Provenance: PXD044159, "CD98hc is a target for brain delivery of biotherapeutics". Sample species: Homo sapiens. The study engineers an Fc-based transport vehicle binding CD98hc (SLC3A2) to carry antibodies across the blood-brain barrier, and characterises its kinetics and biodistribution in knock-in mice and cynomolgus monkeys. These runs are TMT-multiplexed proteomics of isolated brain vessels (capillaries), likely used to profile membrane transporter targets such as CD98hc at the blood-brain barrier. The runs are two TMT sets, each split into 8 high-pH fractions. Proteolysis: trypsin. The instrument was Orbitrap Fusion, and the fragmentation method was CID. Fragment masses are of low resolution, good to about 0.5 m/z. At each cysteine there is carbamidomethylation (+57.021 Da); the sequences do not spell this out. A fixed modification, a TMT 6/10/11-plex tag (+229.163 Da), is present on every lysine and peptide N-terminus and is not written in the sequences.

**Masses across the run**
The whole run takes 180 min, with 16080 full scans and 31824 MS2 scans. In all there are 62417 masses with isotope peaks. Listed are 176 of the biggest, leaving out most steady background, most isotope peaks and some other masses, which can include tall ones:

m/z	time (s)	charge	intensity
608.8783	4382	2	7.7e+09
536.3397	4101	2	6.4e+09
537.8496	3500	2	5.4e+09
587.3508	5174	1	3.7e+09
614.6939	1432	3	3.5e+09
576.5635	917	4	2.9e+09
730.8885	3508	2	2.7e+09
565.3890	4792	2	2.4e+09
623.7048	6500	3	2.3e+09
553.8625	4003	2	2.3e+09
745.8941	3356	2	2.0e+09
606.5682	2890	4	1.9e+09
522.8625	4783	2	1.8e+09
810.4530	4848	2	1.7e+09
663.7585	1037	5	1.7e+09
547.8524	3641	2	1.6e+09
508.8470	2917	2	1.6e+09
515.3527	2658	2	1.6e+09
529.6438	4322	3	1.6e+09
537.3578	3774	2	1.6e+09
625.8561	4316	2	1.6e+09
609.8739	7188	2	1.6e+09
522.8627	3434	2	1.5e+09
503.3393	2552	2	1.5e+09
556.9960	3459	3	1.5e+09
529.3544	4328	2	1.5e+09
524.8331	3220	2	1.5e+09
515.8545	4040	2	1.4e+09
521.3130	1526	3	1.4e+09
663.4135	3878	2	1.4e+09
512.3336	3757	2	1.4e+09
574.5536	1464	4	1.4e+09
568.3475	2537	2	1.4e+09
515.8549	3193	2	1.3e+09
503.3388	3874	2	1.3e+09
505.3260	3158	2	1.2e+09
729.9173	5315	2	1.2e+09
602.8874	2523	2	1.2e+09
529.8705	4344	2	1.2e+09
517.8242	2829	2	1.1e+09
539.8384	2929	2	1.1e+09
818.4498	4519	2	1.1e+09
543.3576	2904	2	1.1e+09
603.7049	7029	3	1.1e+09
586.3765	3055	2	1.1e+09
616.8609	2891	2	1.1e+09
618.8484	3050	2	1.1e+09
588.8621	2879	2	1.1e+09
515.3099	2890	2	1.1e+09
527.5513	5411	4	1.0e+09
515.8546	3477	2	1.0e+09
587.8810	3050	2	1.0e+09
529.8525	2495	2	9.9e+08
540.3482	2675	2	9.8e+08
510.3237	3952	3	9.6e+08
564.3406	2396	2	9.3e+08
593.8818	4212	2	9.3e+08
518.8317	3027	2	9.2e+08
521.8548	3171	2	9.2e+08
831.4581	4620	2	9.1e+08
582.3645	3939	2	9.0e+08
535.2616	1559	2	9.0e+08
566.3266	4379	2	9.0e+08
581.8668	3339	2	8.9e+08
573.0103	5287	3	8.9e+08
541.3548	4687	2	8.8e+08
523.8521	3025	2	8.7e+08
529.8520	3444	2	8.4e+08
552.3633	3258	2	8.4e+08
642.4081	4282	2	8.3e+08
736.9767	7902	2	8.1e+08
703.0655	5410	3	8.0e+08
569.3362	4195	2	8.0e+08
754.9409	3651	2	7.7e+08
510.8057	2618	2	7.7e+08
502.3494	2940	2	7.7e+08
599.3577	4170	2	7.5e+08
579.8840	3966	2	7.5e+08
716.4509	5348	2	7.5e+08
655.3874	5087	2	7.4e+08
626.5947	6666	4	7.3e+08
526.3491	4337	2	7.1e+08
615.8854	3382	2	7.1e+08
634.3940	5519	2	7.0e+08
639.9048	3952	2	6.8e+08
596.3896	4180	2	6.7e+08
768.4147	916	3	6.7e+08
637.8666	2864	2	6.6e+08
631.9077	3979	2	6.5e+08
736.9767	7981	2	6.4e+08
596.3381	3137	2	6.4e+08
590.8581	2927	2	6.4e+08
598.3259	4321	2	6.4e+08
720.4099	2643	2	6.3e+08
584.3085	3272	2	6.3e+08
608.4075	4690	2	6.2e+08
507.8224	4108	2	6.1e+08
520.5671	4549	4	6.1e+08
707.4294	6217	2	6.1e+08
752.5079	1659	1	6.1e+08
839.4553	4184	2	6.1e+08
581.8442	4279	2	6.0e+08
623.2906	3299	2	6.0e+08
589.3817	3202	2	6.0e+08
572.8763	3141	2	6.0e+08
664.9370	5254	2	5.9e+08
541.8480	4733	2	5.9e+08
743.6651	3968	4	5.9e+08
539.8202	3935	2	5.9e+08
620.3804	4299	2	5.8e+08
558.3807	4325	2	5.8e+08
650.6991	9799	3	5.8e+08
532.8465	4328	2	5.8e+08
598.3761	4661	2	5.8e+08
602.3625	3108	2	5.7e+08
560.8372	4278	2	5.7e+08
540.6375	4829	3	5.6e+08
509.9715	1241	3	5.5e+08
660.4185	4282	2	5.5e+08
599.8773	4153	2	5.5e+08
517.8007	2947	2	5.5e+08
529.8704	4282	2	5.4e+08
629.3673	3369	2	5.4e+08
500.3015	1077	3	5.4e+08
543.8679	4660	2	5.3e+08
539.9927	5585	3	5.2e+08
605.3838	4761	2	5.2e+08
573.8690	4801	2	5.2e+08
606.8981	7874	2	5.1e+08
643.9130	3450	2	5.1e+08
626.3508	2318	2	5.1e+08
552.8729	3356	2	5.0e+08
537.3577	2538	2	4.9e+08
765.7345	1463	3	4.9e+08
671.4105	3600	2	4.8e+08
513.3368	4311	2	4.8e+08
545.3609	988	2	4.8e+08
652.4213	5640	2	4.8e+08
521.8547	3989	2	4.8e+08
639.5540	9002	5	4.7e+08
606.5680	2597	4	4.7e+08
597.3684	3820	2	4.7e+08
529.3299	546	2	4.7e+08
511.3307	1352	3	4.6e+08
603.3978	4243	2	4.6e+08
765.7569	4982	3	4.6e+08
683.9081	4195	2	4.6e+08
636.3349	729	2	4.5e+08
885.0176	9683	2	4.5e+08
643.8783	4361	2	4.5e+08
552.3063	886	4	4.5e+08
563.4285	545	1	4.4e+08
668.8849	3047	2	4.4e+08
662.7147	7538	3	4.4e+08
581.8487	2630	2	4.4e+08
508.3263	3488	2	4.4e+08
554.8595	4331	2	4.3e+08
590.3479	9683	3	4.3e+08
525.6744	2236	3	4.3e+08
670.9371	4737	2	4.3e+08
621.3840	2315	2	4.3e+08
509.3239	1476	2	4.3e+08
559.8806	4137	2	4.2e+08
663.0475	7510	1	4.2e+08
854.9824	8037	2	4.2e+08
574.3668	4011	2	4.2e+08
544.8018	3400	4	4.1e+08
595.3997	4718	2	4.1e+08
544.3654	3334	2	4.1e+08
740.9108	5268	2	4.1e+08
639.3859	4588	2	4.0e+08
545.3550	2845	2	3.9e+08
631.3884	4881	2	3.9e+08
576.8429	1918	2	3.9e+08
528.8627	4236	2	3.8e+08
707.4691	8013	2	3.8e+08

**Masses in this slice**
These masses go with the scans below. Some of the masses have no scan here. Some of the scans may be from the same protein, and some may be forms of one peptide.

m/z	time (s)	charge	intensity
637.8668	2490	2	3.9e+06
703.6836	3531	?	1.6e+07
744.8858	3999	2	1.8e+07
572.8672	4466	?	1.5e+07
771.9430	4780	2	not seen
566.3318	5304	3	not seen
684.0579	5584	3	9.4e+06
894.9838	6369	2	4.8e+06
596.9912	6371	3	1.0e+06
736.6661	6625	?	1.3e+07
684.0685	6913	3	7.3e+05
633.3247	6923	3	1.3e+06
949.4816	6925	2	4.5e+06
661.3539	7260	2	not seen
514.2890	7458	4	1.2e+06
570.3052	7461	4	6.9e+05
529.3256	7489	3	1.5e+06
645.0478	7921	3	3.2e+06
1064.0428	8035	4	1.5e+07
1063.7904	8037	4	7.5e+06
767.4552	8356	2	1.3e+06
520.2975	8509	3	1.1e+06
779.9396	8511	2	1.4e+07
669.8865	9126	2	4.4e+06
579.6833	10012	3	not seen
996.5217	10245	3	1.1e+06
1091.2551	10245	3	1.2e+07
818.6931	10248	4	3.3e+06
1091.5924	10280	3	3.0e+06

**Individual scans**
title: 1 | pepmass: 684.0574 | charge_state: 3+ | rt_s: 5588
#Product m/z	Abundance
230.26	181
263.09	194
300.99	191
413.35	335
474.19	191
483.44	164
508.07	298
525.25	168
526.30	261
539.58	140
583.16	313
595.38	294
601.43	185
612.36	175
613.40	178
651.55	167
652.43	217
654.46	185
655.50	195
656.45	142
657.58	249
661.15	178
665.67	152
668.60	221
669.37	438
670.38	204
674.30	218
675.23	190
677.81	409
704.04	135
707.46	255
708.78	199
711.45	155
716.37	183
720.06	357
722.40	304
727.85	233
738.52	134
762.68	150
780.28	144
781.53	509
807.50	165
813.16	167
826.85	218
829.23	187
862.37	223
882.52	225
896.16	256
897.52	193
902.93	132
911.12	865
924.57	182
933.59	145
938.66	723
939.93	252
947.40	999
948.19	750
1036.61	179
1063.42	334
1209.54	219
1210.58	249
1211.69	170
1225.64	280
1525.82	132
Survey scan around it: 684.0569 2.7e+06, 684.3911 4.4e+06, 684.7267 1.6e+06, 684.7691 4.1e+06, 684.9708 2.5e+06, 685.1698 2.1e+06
Identified fragments: 525.25 -> y4 | 612.36 -> y5 +S | 711.45 -> y6 +V | 413.35 -> y7++ +N | 826.85 -> y15++ | 862.37 -> y16++ +A | 526.30 -> b3 +PAQ | 781.53 -> b6 +GVV | 882.52 -> b7 +T | 1225.64 -> b10 +TLE | 613.40 -> b10++ | 720.06 -> b12++ +NV | 1525.82 -> b13 +S | 938.66 -> b16++ +PPR | 807.50 -> y7-H2O | 483.44 -> b8-H2O++
Sequence: PAQGVVTTLENVSPPRR, almost certain, 99%
Source protein: Fibronectin (FN1, P02751)

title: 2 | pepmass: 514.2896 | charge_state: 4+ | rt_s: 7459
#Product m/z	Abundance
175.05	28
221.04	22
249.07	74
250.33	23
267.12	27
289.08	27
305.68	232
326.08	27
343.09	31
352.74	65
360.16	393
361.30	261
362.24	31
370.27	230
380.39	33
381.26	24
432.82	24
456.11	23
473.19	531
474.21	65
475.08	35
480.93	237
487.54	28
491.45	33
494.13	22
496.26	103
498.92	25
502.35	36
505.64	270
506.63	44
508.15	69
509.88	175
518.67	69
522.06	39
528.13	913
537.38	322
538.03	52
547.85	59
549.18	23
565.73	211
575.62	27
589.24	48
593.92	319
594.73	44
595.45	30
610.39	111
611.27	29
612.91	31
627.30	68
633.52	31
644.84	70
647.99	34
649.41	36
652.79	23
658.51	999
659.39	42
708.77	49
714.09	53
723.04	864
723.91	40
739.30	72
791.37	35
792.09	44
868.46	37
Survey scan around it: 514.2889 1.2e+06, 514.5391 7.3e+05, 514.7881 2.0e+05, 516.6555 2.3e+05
Identified fragments: 175.05 -> y1 +R | 289.08 -> y2 +N | 360.16 -> y3 +A | 473.19 -> y4 +L | 610.39 -> y5 +H | 305.68 -> y5++ | 739.30 -> y6 +E | 370.27 -> y6++ | 868.46 -> y7 +E | 547.85 -> y9++ +II | 647.99 -> y11++ +AE | 480.93 -> b6++ | 537.38 -> b7++ +I | 593.92 -> b8++ +I | 658.51 -> b9++ +E | 723.04 -> b10++ +E | 528.13 -> b11+++ +H | 565.73 -> b12+++ +L | 509.88 -> p-H2O++++ | 474.21 -> y4 iso1 | 611.27 -> y5 iso1
Sequence: RNLFAEIIEEHLANR, almost certain, 99%
Source protein: Histone PARylation factor 1 (HPF1, Q9NWY4)

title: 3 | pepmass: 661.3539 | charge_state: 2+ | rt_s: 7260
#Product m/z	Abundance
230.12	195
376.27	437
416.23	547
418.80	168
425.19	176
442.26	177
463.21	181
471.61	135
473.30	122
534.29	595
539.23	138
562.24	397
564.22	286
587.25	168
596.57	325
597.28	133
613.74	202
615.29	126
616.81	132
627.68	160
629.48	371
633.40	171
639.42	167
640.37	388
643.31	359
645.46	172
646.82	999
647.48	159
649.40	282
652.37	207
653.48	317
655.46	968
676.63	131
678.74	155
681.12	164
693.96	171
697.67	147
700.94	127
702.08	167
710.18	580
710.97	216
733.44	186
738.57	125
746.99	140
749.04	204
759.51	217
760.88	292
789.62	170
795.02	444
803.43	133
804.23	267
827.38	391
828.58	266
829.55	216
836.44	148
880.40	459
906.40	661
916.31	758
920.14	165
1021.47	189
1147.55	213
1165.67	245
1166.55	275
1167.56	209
Identified fragments: 442.26 -> y4 | 759.51 -> y6 +WM | 906.40 -> y7 +F | 1021.47 -> y8 +D | 416.23 -> b2 +AD | 880.40 -> b5 +FWM | 1147.55 -> b8 +PAV | 425.19 -> y4-NH3 | 652.37 -> p-H2O++
Sequence: ADFWMPAVR, highly likely, 90%
Source protein: Immunoglobulin superfamily member 1 (IGSF1, Q8N6C5)

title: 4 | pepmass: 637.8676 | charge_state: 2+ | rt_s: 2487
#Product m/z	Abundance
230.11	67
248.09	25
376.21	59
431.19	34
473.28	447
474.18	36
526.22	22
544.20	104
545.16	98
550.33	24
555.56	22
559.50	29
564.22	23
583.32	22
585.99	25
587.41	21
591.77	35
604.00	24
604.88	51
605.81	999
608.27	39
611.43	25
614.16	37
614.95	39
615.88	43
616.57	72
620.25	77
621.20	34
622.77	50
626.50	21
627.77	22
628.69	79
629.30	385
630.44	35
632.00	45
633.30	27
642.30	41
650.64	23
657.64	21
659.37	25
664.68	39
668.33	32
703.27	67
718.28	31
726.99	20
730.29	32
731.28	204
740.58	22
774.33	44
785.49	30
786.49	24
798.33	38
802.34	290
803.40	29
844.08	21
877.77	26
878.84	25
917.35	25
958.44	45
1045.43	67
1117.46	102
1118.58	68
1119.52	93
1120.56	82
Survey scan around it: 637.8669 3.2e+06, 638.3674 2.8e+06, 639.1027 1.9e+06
Identified fragments: 376.21 -> y1 +K | 473.28 -> y2 +P | 544.20 -> y3 +A | 730.29 -> y4 +W | 958.44 -> y6 +NN | 431.19 -> b2 +SN | 731.28 -> b4 +NW | 802.34 -> b5 +A | 703.27 -> a4 | 774.33 -> a5 | 474.18 -> y2 iso1 | 803.40 -> b5 iso1
Sequence: SNNWAPK, almost certain, 99%
Source protein: Protein unc-13 homolog B (UNC13B, O14795)

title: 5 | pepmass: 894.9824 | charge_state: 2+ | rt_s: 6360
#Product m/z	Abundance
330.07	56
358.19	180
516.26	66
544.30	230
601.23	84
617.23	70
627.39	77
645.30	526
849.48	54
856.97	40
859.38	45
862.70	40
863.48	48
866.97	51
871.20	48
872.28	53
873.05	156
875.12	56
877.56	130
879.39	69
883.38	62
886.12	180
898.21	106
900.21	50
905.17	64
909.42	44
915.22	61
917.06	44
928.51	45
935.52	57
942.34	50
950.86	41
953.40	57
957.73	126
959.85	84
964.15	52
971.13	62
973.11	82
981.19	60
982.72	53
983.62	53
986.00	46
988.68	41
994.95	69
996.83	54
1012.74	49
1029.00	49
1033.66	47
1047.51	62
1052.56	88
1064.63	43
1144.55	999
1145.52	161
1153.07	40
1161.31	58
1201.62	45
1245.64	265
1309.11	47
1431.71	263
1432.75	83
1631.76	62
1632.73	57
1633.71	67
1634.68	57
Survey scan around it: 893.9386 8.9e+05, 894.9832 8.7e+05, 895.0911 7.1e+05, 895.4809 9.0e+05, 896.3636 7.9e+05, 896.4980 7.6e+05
Identified fragments: 1047.51 -> y9 | 1144.55 -> y10 +P | 1245.64 -> y11 +T | 1431.71 -> y12 +W | 358.19 -> b1 +Q | 544.30 -> b2 +W | 645.30 -> b3 +T | 953.40 -> b6 +PPN | 1052.56 -> b7 +V | 627.39 -> b3-H2O | 935.52 -> b6-H2O | 516.26 -> a2 | 886.12 -> p-H2O++ | 1145.52 -> y10 iso1 | 1432.75 -> y12 iso1
Sequence: QWTPPNVQLTGYR, almost certain, 99%
Source protein: Fibronectin (FN1, P02751)

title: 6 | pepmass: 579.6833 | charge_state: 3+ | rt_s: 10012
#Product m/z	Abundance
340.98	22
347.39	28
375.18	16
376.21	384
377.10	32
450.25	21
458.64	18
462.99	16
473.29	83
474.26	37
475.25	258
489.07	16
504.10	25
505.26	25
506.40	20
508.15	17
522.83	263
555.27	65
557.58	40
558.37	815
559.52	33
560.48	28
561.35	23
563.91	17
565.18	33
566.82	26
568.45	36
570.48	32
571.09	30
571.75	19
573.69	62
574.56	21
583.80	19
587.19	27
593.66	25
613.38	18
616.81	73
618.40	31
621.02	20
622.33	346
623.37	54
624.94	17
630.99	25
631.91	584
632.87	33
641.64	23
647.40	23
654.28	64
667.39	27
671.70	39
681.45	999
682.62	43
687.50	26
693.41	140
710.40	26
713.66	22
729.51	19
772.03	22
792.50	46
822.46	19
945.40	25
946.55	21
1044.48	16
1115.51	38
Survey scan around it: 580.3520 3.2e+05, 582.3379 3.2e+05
Identified fragments: 376.21 -> y1 +K | 475.25 -> y2 +V | 622.33 -> y3 +F | 693.41 -> y4 +A | 792.50 -> y5 +V | 945.40 -> b6 | 473.29 -> b6++ | 1044.48 -> b7 +V | 522.83 -> b7++ | 1115.51 -> b8 +A | 558.37 -> b8++ | 631.91 -> b9++ +F | 681.45 -> b10++ +V | 377.10 -> y1 iso1 | 623.37 -> y3 iso1
Sequence: PQEFTIVAFVK, almost certain, 99%
Source protein: Apolipoprotein B-100 (APOB, P04114)

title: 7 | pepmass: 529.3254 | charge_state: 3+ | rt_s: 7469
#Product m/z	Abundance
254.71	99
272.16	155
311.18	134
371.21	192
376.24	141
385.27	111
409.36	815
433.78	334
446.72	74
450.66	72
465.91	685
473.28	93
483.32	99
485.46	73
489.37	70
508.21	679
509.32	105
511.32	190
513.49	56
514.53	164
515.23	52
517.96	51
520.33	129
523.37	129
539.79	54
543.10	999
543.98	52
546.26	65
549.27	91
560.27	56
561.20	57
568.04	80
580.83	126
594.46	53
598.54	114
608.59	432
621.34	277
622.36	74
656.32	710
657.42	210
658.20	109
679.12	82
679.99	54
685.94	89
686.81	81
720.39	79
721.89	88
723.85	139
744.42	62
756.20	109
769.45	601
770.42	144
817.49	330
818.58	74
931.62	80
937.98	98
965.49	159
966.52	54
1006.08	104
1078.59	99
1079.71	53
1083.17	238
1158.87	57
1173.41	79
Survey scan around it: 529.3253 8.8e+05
Identified fragments: 272.16 -> y2 +PR | 371.21 -> y3 +V | 508.21 -> y4 +H | 254.71 -> y4++ | 621.34 -> y5 +L | 720.39 -> y6 +V | 817.49 -> y7 +P | 409.36 -> y7++ | 465.91 -> y8++ +L | 656.32 -> b4 | 769.45 -> b5 +L | 433.78 -> b6++ +P | 965.49 -> b7 +V | 483.32 -> b7++ | 1078.59 -> b8 +L | 539.79 -> b8++ | 608.59 -> b9++ +H | 311.18 -> y5++ or y8+++ | 523.37 -> p-H2O+++ | 622.36 -> y5 iso1 | 657.42 -> b4 iso1 | 770.42 -> b5 iso1 | 818.58 -> y7 iso1 | 966.52 -> b7 iso1 | 1079.71 -> b8 iso1
Sequence: PSLELPVLHVPR, almost certain, 99%
Source protein: Apolipoprotein B-100 (APOB, P04114)

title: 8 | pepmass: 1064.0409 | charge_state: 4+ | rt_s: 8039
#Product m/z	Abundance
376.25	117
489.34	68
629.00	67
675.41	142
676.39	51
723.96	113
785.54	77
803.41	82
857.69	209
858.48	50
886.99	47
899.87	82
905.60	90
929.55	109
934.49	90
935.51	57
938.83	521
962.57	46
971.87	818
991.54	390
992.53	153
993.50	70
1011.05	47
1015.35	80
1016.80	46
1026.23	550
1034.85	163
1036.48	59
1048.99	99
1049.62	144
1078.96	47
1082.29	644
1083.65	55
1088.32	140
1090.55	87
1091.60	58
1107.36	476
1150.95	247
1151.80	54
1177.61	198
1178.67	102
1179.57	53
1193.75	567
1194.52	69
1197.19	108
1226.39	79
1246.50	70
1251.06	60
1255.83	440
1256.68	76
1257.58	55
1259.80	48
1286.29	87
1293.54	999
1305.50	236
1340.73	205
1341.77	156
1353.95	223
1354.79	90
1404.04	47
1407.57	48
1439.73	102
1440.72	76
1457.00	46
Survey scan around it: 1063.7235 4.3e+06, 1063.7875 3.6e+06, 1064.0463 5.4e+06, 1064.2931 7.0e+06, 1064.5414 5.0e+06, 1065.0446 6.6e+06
Identified fragments: 376.25 -> y1 +K | 489.34 -> y2 +L | 675.41 -> y3 +W | 803.41 -> y4 +Q | 934.49 -> y5 +M | 991.54 -> y6 +G | 1090.55 -> y7 +V | 1177.61 -> y8 +S | 1340.73 -> y9 +Y | 1439.73 -> y10 +V | 723.96 -> b11++ | 857.69 -> b21+++ | 905.60 -> b23+++ +SG | 938.83 -> b24+++ +V | 1457.00 -> b25++ +V | 971.87 -> b25+++ | 1026.23 -> b26+++ +Y | 1107.36 -> b29+++ +SVG | 676.39 -> y3 iso1 | 935.51 -> y5 iso1 | 992.53 -> y6 iso1 | 1091.60 -> y7 iso1 | 1178.67 -> y8 iso1 | 1341.77 -> y9 iso1 | 1440.72 -> y10 iso1
Sequence: AAVYQPQPHPQPPPYGHCVTDSGVVYSVGMQWLK as its M+1 isotope, less likely, 30%; alternatively AAVYQPQPHPQ[Deamidated]PPPYGHCVTDSGVVYSVGMQWLK, less likely, 15%; alternatively AAVYQ[Deamidated]PQPHPQPPPYGHCVTDSGVVYSVGMQWLK, less likely, 15%; alternatively AAVYQPQ[Deamidated]PHPQPPPYGHCVTDSGVVYSVGMQWLK, less likely, 15%
Source protein: Fibronectin (FN1, P02751), if the peptide is right

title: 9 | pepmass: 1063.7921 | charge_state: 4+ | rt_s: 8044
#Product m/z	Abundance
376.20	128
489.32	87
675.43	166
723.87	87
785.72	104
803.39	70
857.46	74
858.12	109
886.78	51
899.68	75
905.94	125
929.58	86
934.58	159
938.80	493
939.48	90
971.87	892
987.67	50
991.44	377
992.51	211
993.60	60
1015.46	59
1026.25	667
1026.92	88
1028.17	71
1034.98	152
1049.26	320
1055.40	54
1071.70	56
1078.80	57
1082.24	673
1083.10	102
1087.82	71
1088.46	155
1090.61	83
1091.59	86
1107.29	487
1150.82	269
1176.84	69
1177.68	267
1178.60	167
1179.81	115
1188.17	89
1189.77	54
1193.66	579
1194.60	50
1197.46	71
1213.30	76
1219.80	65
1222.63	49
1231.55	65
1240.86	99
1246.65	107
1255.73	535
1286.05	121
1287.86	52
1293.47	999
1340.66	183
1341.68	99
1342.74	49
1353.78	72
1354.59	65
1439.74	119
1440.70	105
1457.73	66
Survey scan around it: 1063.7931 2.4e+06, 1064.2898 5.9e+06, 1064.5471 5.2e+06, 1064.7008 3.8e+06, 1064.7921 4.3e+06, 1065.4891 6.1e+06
Identified fragments: 376.20 -> y1 +K | 489.32 -> y2 +L | 675.43 -> y3 +W | 803.39 -> y4 +Q | 934.58 -> y5 +M | 991.44 -> y6 +G | 1090.61 -> y7 +V | 1340.66 -> y9 +YS | 1439.74 -> y10 +V | 1176.84 -> y19++ | 987.67 -> b7 | 723.87 -> b11++ | 785.72 -> b19+++ | 1286.05 -> b21++ +TD | 938.80 -> b24+++ +SGV | 971.87 -> b25+++ +V | 1026.25 -> b26+++ +Y | 1107.29 -> b29+++ +SVG | 1150.82 -> b30+++ +M | 1177.68 -> y8 or b19++ | 1193.66 -> a9 or b31+++ | 992.51 -> y6 iso1 | 1341.68 -> y9 iso1 | 1440.70 -> y10 iso1
Sequence: AAVYQPQPHPQPPPYGHCVTDSGVVYSVGMQWLK, almost certain, 99%
Source protein: Fibronectin (FN1, P02751)

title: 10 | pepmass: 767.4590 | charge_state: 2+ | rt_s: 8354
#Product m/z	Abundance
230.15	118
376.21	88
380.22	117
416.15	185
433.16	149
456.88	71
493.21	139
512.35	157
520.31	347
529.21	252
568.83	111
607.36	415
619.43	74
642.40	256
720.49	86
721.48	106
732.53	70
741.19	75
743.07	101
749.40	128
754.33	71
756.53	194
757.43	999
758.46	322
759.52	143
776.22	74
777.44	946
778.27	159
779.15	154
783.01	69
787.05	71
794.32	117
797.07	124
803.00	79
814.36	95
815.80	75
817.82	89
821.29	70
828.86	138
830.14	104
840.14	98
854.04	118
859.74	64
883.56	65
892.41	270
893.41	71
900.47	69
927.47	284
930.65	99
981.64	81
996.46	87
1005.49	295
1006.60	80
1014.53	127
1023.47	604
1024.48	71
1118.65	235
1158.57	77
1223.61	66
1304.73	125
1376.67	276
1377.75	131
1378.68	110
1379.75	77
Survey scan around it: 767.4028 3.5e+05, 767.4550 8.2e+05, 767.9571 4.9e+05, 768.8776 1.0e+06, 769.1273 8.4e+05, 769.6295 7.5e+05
Identified fragments: 376.21 -> y1 +K | 433.16 -> y2 +G | 520.31 -> y3 +S | 607.36 -> y4 +S | 720.49 -> y5 +I | 777.44 -> y6 +G | 892.41 -> y7 +D | 1005.49 -> y8 +L | 1118.65 -> y9 +L | 416.15 -> b1 +W | 529.21 -> b2 +L | 642.40 -> b3 +L | 757.43 -> b4 +D | 814.36 -> b5 +G | 927.47 -> b6 +I | 1014.53 -> b7 +S | 1158.57 -> b9 +SG | 380.22 -> y6-H2O++ | 996.46 -> b7-H2O | 778.27 -> y6 iso1 | 893.41 -> y7 iso1 | 1006.60 -> y8 iso1
Sequence: WLLDGISSGK, almost certain, 99%
Source protein: Palmdelphin (PALMD, Q9NP74)

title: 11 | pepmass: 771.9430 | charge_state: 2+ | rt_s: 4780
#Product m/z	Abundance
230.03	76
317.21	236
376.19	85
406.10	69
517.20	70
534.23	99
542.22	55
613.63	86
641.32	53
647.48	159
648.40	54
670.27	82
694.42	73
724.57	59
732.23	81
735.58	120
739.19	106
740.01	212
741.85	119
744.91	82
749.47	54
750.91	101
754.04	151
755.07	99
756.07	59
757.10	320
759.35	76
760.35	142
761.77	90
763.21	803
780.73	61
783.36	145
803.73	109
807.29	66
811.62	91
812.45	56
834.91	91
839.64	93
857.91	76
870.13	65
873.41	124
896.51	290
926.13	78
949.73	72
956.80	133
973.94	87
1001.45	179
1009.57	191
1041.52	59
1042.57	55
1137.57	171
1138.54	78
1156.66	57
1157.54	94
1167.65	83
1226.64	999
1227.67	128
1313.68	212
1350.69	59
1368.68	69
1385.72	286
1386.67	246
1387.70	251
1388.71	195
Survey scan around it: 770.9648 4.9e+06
Identified fragments: 406.10 -> y4 | 534.23 -> y5 +Q | 760.35 -> y7 +LL | 873.41 -> y8 +L | 1001.45 -> y9 +Q | 1226.64 -> y11 +PQ | 317.21 -> b1 +S | 542.22 -> b3 +PQ | 670.27 -> b4 +Q | 783.36 -> b5 +L | 896.51 -> b6 +L | 1009.57 -> b7 +L | 1137.57 -> b8 +Q | 1368.68 -> b11 +GSS | 517.20 -> y5-NH3 | 1350.69 -> b11-H2O | 763.21 -> p-H2O++ | 1138.54 -> b8 iso1 | 1227.67 -> y11 iso1
Sequence: SPQQLLLQGSSR, almost certain, 99%
Source protein: Protein unc-13 homolog B (UNC13B, O14795)

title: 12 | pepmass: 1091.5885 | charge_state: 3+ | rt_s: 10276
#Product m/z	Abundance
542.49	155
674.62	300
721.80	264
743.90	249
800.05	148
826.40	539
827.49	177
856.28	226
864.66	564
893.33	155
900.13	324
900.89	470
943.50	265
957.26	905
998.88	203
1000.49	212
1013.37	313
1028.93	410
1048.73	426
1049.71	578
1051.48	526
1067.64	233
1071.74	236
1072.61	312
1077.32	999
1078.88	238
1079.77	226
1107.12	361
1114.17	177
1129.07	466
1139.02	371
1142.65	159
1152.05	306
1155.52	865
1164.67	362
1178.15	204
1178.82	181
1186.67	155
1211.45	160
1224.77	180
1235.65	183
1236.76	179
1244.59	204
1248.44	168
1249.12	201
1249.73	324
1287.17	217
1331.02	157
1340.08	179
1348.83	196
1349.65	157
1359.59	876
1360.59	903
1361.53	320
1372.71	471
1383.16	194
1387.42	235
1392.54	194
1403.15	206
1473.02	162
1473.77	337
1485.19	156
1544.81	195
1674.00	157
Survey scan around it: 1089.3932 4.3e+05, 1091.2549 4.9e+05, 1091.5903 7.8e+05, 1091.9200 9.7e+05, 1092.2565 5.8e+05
Identified fragments: 1359.59 -> y12 | 1473.77 -> y13 +N | 1544.81 -> y14 +A | 1372.71 -> y25++ | 1473.02 -> y27++ +VT | 826.40 -> b6 | 743.90 -> b12++ | 900.89 -> b15++ +LEA | 957.26 -> b16++ +N | 1114.17 -> b19++ +PDT | 1142.65 -> b20++ +G | 1249.12 -> b22++ +VL | 1348.83 -> b24++ +TV | 1392.54 -> b25++ +S | 1485.19 -> b26++ +W | 1244.59 -> y11-H2O | 1067.64 -> y19-H2O++ | 1383.16 -> b25-H2O++ | 827.49 -> b6 iso1 | 1360.59 -> y12 iso1
Sequence: VVTPLSPPTN[Deamidated]LHLEANPDTGVLTVSWER, about even, 60%; alternatively VVTPLSPPTNLHLEANPDTGVLTVSWER as its M+1 isotope, less likely, 25%
Source protein: Fibronectin (FN1, P02751)

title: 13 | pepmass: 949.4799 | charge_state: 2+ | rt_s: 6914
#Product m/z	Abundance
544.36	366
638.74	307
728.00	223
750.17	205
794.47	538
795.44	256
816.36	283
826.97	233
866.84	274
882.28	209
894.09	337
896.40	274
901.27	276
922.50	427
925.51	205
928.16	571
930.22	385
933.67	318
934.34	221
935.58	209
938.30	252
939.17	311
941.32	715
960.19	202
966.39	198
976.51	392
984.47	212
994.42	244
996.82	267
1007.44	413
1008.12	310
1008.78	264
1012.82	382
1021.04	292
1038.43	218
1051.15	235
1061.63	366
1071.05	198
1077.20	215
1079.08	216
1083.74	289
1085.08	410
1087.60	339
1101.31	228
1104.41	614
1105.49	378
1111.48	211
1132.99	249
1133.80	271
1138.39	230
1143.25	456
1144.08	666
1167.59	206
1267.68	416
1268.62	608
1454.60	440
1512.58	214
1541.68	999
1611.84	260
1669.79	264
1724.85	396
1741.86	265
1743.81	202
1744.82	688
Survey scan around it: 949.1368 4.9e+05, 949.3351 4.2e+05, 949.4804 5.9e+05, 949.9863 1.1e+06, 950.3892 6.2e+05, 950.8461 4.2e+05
Identified fragments: 794.47 -> y6 | 922.50 -> y7 +Q | 1267.68 -> y10 +GQC | 816.36 -> b5 | 976.51 -> b6 +C | 1104.41 -> b7 +Q | 941.32 -> p-NH3++ | 795.44 -> y6 iso1 | 1105.49 -> b7 iso1
Sequence: QSWGQCQPFYVLR, highly likely, 90%
Source protein: a variant or close relative of Nephronectin (NPNT, Q6UXI9)

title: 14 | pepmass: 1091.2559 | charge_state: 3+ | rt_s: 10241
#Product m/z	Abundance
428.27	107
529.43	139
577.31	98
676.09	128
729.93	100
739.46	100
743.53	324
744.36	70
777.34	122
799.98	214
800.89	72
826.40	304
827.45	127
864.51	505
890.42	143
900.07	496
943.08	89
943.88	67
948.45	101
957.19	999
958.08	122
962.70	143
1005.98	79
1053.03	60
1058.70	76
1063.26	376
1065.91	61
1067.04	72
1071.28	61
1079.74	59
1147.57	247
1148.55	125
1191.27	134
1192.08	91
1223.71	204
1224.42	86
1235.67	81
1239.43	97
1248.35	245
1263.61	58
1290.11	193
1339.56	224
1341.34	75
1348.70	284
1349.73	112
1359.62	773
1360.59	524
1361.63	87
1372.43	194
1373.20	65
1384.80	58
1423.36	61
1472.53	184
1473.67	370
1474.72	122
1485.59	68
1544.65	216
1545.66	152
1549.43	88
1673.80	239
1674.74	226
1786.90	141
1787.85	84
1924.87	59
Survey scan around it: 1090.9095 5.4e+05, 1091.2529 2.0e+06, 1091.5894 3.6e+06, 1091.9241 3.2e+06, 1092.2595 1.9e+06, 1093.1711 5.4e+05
Identified fragments: 577.31 -> y4 | 777.34 -> y6 +TV | 890.42 -> y7 +L | 1147.57 -> y10 +TGV | 1359.62 -> y12 +PD | 1473.67 -> y13 +N | 1544.65 -> y14 +A | 1673.80 -> y15 +E | 1786.90 -> y16 +L | 962.70 -> y17++ +H | 1223.71 -> y22++ | 1372.43 -> y25++ +PLS | 1472.53 -> y27++ +VT | 428.27 -> b2 +VV | 529.43 -> b3 +T | 739.46 -> b5 +PL | 826.40 -> b6 +S | 1235.67 -> b10 | 1348.70 -> b11 +L | 743.53 -> b12++ +H | 799.98 -> b13++ +L | 864.51 -> b14++ +E | 900.07 -> b15++ +A | 957.19 -> b16++ +N | 1005.98 -> b17++ +P | 1063.26 -> b18++ +D | 1248.35 -> b22++ | 1549.43 -> b27++ | 1067.04 -> y19-H2O++ | 1290.11 -> b23-NH3++ or b23-H2O++ | 827.45 -> b6 iso1 | 1148.55 -> y10 iso1 | 1349.73 -> b11 iso1 | 1360.59 -> y12 iso1 | 1474.72 -> y13 iso1 | 1545.66 -> y14 iso1 | 1674.74 -> y15 iso1 | 1787.85 -> y16 iso1
Sequence: VVTPLSPPTNLHLEANPDTGVLTVSWER, almost certain, 99%
Source protein: Fibronectin (FN1, P02751)

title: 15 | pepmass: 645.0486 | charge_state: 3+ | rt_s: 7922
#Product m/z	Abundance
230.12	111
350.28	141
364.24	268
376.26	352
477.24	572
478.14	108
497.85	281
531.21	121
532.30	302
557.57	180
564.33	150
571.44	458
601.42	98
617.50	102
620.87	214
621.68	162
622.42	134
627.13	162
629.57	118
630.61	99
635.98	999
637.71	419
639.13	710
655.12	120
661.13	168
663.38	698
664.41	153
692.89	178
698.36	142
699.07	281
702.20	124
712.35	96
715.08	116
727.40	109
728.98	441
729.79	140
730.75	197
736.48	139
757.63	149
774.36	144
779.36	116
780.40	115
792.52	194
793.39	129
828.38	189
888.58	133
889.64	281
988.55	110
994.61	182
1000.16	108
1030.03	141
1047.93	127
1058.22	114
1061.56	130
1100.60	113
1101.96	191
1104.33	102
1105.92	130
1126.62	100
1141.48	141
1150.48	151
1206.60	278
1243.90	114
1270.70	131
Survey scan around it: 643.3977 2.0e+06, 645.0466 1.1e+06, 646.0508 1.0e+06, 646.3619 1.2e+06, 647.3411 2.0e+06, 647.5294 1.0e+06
Identified fragments: 376.26 -> y1 +K | 477.24 -> y2 +T | 663.38 -> y3 +W | 792.52 -> y4 +E | 1206.60 -> y8 | 531.21 -> y11+++ +RVE | 727.40 -> b4 | 364.24 -> b4++ | 994.61 -> b7 +PGL | 497.85 -> b7++ | 571.44 -> b8++ +F | 1270.70 -> b9 +E | 635.98 -> b9++ | 728.98 -> b10++ +W | 779.36 -> b11++ +T | 639.13 -> p-H2O+++ | 478.14 -> y2 iso1 | 664.41 -> y3 iso1 | 793.39 -> y4 iso1
Sequence: IRVEPGLFEWTK, highly likely, 90%; alternatively IRVEPGIFEWTK, less likely, 5%
I/L variants: identical fragment masses.
Source protein: Ubiquitin-associated and SH3 domain-containing protein B (UBASH3B, Q8TF42) (or a close relative)

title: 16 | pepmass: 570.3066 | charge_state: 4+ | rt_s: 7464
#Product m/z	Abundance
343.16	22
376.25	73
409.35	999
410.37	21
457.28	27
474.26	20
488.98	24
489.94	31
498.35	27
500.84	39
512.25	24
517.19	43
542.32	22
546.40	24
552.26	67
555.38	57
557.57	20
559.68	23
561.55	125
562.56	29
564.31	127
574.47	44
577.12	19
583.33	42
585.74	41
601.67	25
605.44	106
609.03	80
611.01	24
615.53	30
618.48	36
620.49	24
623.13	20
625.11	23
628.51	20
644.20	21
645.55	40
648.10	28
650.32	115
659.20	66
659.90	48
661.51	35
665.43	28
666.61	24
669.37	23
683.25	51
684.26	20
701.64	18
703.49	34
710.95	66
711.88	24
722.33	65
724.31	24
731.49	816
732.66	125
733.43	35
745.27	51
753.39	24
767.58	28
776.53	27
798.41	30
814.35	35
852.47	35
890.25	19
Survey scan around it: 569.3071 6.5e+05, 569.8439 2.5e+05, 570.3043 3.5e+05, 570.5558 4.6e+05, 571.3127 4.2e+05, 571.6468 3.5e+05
Identified fragments: 498.35 -> y4 | 409.35 -> y6++ +YR | 343.16 -> b1 +I | 555.38 -> b3 +PD | 814.35 -> b5 +QM | 731.49 -> b10++ | 650.32 -> y10-H2O++
Sequence: IPDQMFFHTDYRPLIR, almost certain, 99%
Source protein: Bromodomain and WD repeat-containing protein 1 (BRWD1, Q9NSI6) (or a close relative)

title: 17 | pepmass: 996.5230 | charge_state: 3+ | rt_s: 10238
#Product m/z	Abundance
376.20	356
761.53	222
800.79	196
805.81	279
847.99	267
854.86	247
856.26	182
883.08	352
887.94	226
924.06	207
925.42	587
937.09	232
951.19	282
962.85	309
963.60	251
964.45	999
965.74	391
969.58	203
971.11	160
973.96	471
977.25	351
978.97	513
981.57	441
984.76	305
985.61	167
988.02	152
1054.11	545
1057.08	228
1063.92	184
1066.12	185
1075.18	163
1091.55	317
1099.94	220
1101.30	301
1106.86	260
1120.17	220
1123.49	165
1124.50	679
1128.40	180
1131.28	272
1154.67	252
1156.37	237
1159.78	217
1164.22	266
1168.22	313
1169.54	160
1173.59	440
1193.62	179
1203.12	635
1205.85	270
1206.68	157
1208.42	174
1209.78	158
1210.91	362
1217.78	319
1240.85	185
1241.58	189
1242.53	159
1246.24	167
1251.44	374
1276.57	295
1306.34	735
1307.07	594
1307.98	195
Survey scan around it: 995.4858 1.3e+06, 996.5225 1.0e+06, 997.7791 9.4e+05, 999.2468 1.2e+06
Identified fragments: 376.20 -> y1 +K | 1276.57 -> y10 | 925.42 -> b6 | 1124.50 -> b8 +AQ | 805.81 -> b12++ | 856.26 -> b13++ +T | 1099.94 -> b18++ | 1306.34 -> b22++ | 883.08 -> b14-H2O++
Sequence: NSLFFSAQPFEITASTNNEGNLK, highly likely, 90%
Source protein: Apolipoprotein B-100 (APOB, P04114)

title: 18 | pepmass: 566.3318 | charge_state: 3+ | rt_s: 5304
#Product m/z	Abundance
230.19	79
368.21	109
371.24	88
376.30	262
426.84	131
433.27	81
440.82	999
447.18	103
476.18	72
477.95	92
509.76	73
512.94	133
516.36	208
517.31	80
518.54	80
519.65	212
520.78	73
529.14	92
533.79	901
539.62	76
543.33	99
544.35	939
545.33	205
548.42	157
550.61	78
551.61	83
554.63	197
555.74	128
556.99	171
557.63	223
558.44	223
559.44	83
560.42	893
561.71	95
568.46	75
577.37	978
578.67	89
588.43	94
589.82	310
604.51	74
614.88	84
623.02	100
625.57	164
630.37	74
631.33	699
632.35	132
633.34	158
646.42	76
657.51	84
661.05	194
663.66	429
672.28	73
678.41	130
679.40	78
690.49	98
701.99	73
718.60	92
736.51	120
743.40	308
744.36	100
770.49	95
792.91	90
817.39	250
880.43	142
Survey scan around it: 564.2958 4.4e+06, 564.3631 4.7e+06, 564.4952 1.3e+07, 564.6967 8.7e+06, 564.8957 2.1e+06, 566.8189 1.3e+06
Identified fragments: 376.30 -> y1 +K | 447.18 -> y2 +A | 544.35 -> y3 +P | 631.33 -> y4 +S | 817.39 -> y5 +W | 477.95 -> y6++ +H | 672.28 -> b4 | 743.40 -> b5 +A | 880.43 -> b6 +H | 440.82 -> b6++ | 533.79 -> b7++ +W | 577.37 -> b8++ +S | 568.46 -> b8-H2O++ | 560.42 -> p-H2O+++ | 545.33 -> y3 iso1 | 632.35 -> y4 iso1 | 744.36 -> b5 iso1
Sequence: SEILAHWSPAK, almost certain, 99%
Source protein: Apolipoprotein B-100 (APOB, P04114)

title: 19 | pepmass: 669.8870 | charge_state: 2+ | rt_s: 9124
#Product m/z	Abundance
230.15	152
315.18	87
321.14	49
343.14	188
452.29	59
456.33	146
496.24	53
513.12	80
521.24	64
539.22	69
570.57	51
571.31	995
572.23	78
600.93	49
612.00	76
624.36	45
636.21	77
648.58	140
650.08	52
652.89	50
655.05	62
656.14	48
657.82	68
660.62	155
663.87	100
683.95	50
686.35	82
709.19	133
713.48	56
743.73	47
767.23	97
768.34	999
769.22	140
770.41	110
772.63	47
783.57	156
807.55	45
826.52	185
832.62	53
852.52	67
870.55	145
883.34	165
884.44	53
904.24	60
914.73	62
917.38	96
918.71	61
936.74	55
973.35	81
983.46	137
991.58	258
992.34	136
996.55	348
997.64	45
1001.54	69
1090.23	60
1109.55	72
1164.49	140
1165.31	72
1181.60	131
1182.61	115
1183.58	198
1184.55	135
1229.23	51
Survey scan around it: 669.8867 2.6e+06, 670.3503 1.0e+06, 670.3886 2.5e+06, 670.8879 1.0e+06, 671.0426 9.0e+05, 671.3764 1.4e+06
Identified fragments: 768.34 -> y6 | 883.34 -> y7 +D | 996.55 -> y8 +I | 343.14 -> b1 +L | 456.33 -> b2 +I | 571.31 -> b3 +D | 783.57 -> b5 +VI | 870.55 -> b6 +S | 1001.54 -> b7 +M | 1164.49 -> b8 +Y | 321.14 -> y2-NH3 | 452.29 -> y3-NH3 | 539.22 -> y4-NH3 | 852.52 -> b6-H2O | 983.46 -> b7-H2O | 315.18 -> a1 | 660.62 -> p-H2O++ | 572.23 -> b3 iso1 | 769.22 -> y6 iso1 | 884.44 -> y7 iso1 | 997.64 -> y8 iso1 | 1165.31 -> b8 iso1
Sequence: LIDVISMYR, almost certain, 99%
Source protein: Apolipoprotein B-100 (APOB, P04114)

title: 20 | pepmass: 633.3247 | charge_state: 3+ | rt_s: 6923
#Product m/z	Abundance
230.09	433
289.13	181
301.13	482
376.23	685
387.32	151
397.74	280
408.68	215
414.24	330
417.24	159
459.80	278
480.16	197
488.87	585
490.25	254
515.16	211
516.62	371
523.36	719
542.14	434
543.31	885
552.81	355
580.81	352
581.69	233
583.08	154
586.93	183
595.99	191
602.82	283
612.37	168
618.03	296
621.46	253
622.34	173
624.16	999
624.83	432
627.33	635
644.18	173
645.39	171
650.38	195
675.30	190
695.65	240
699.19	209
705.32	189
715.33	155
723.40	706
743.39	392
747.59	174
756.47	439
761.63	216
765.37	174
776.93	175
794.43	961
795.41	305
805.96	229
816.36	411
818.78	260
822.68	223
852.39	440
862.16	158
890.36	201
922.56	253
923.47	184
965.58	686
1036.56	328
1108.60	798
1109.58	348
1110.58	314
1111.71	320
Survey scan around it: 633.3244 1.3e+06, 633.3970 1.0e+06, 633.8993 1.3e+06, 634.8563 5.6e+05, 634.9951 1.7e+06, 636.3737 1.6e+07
The same neutral mass as scan 13, at another charge and at about the same time. Shared peaks include scan 13's b5, y6 and y7.
Identified fragments: 387.32 -> y3 +VLR | 794.43 -> y6 +PFY | 397.74 -> y6++ | 922.56 -> y7 +Q | 542.14 -> y8++ +C | 816.36 -> b5 | 488.87 -> b6++ +C | 552.81 -> b7++ +Q | 675.30 -> b9++ +PF | 756.47 -> b10++ +Y | 805.96 -> b11++ +V | 747.59 -> b10-H2O++ | 417.24 -> a2 | 627.33 -> p-H2O+++ | 795.41 -> y6 iso1 | 923.47 -> y7 iso1
Sequence: QSWGQCQPFYVLR, highly likely, 90%
Source protein: a variant or close relative of Nephronectin (NPNT, Q6UXI9)

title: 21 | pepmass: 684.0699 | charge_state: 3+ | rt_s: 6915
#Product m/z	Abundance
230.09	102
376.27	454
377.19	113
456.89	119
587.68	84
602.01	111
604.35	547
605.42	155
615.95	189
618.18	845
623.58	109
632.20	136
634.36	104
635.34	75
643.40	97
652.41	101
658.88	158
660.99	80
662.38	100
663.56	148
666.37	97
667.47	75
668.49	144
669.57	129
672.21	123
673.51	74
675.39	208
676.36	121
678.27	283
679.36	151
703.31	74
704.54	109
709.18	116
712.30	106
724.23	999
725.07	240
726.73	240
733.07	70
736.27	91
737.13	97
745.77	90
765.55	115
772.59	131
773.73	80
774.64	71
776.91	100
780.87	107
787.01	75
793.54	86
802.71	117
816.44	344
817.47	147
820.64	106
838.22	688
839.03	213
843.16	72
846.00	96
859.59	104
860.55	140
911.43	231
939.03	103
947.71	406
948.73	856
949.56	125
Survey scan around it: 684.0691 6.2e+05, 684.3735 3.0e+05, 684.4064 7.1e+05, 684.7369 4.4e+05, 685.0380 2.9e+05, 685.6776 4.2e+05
Identified fragments: 376.27 -> y1 +K | 604.35 -> y3 +LD | 816.44 -> y5 +PD | 587.68 -> y6++ +K | 615.95 -> y7++ +G | 709.18 -> y8++ +W | 765.55 -> y9++ +L | 634.36 -> b4 | 618.18 -> b7++ +WGK | 666.37 -> b8++ +P | 724.23 -> b9++ +D | 838.22 -> b11++ +LD | 678.27 -> p-H2O+++ | 377.19 -> y1 iso1 | 605.42 -> y3 iso1 | 817.47 -> y5 iso1
Sequence: GSFLWGKPDLDK, almost certain, 99%
Source protein: DNA excision repair protein ERCC-5 (ERCC5, P28715)

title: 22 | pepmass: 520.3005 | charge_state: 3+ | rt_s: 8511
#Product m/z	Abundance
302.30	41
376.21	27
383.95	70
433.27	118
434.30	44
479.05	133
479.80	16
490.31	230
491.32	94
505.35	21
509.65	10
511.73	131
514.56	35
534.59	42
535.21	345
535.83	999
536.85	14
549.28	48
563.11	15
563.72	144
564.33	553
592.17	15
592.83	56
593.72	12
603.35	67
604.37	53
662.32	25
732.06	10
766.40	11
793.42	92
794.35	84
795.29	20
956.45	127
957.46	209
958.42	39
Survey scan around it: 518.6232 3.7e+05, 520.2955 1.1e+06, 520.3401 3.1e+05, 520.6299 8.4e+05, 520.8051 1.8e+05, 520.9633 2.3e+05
Identified fragments: 376.21 -> y1 +K | 433.27 -> y2 +G | 490.31 -> y3 +G | 603.35 -> y4 +I | 302.30 -> y4++ | 766.40 -> y5 +Y | 383.95 -> y5++ | 549.28 -> b3 +GFD | 662.32 -> b4 +L | 793.42 -> b5 +M | 956.45 -> b6 +Y | 479.05 -> b6++ | 535.21 -> b7++ +I | 563.72 -> b8++ or y8++ | 514.56 -> p-H2O+++ | 491.32 -> y3 iso1
Sequence: GFDLMYIGGK, highly likely, 90%
Source protein: Nephronectin (NPNT, Q6UXI9)

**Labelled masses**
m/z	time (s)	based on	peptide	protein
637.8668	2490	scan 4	SNNWAPK	UNC13B
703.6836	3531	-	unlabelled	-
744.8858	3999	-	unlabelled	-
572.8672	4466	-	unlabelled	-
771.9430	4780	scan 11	SPQQLLLQGSSR	UNC13B
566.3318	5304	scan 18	SEILAHWSPAK	APOB
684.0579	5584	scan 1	PAQGVVTTLENVSPPRR	FN1
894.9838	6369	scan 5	QWTPPNVQLTGYR	FN1
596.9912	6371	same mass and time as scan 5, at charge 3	QWTPPNVQLTGYR	FN1
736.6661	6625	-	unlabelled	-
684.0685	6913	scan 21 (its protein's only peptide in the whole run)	GSFLWGKPDLDK	ERCC5 (rests on one peptide)
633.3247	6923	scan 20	QSWGQCQPFYVLR	a variant or close relative of NPNT
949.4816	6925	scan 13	QSWGQCQPFYVLR	a variant or close relative of NPNT
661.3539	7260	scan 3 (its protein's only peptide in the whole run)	ADFWMPAVR	IGSF1 (rests on one peptide)
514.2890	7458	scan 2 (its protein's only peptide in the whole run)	RNLFAEIIEEHLANR	HPF1 (rests on one peptide)
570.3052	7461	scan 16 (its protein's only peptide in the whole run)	IPDQMFFHTDYRPLIR	BRWD1 (or a close relative) (rests on one peptide)
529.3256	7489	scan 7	PSLELPVLHVPR	APOB
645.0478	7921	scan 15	IRVEPGLFEWTK	UBASH3B (or a close relative)
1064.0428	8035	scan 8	AAVYQPQPHPQPPPYGHCVTDSGVVYSVGMQWLK as its M+1 isotope (only a guess)	FN1, if the peptide is right
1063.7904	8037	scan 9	AAVYQPQPHPQPPPYGHCVTDSGVVYSVGMQWLK	FN1
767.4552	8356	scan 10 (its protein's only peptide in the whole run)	WLLDGISSGK	PALMD (rests on one peptide)
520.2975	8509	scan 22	GFDLMYIGGK	NPNT
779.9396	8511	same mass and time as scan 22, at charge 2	GFDLMYIGGK	NPNT
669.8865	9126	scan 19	LIDVISMYR	APOB
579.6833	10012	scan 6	PQEFTIVAFVK	APOB
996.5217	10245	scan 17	NSLFFSAQPFEITASTNNEGNLK	APOB
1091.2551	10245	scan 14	VVTPLSPPTNLHLEANPDTGVLTVSWER	FN1
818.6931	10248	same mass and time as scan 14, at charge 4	VVTPLSPPTNLHLEANPDTGVLTVSWER	FN1
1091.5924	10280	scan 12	VVTPLSPPTN[Deamidated]LHLEANPDTGVLTVSWER (modification uncertain)	FN1

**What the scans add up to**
- Scans 1, 5, 9, 12 and 14: 4 peptides of Fibronectin (FN1, P02751). These scans cover residues 291-324, 1170-1197, 1832-1844 and 1894-1910 of its 2477 residues. Scan 8 may belong here too.
- Scans 4 and 11: 2 peptides of Protein unc-13 homolog B (UNC13B, O14795). These scans cover residues 222-233 and 1484-1490 of its 1591 residues.
- Scans 6, 7, 17, 18 and 19: 5 peptides of Apolipoprotein B-100 (APOB, P04114). These scans cover residues 1135-1145, 2049-2059, 3035-3057, 3300-3311 and 4262-4270 of its 4563 residues.
- Scans 13, 20 and 22: 2 peptides of Nephronectin (NPNT, Q6UXI9) or of its close relatives.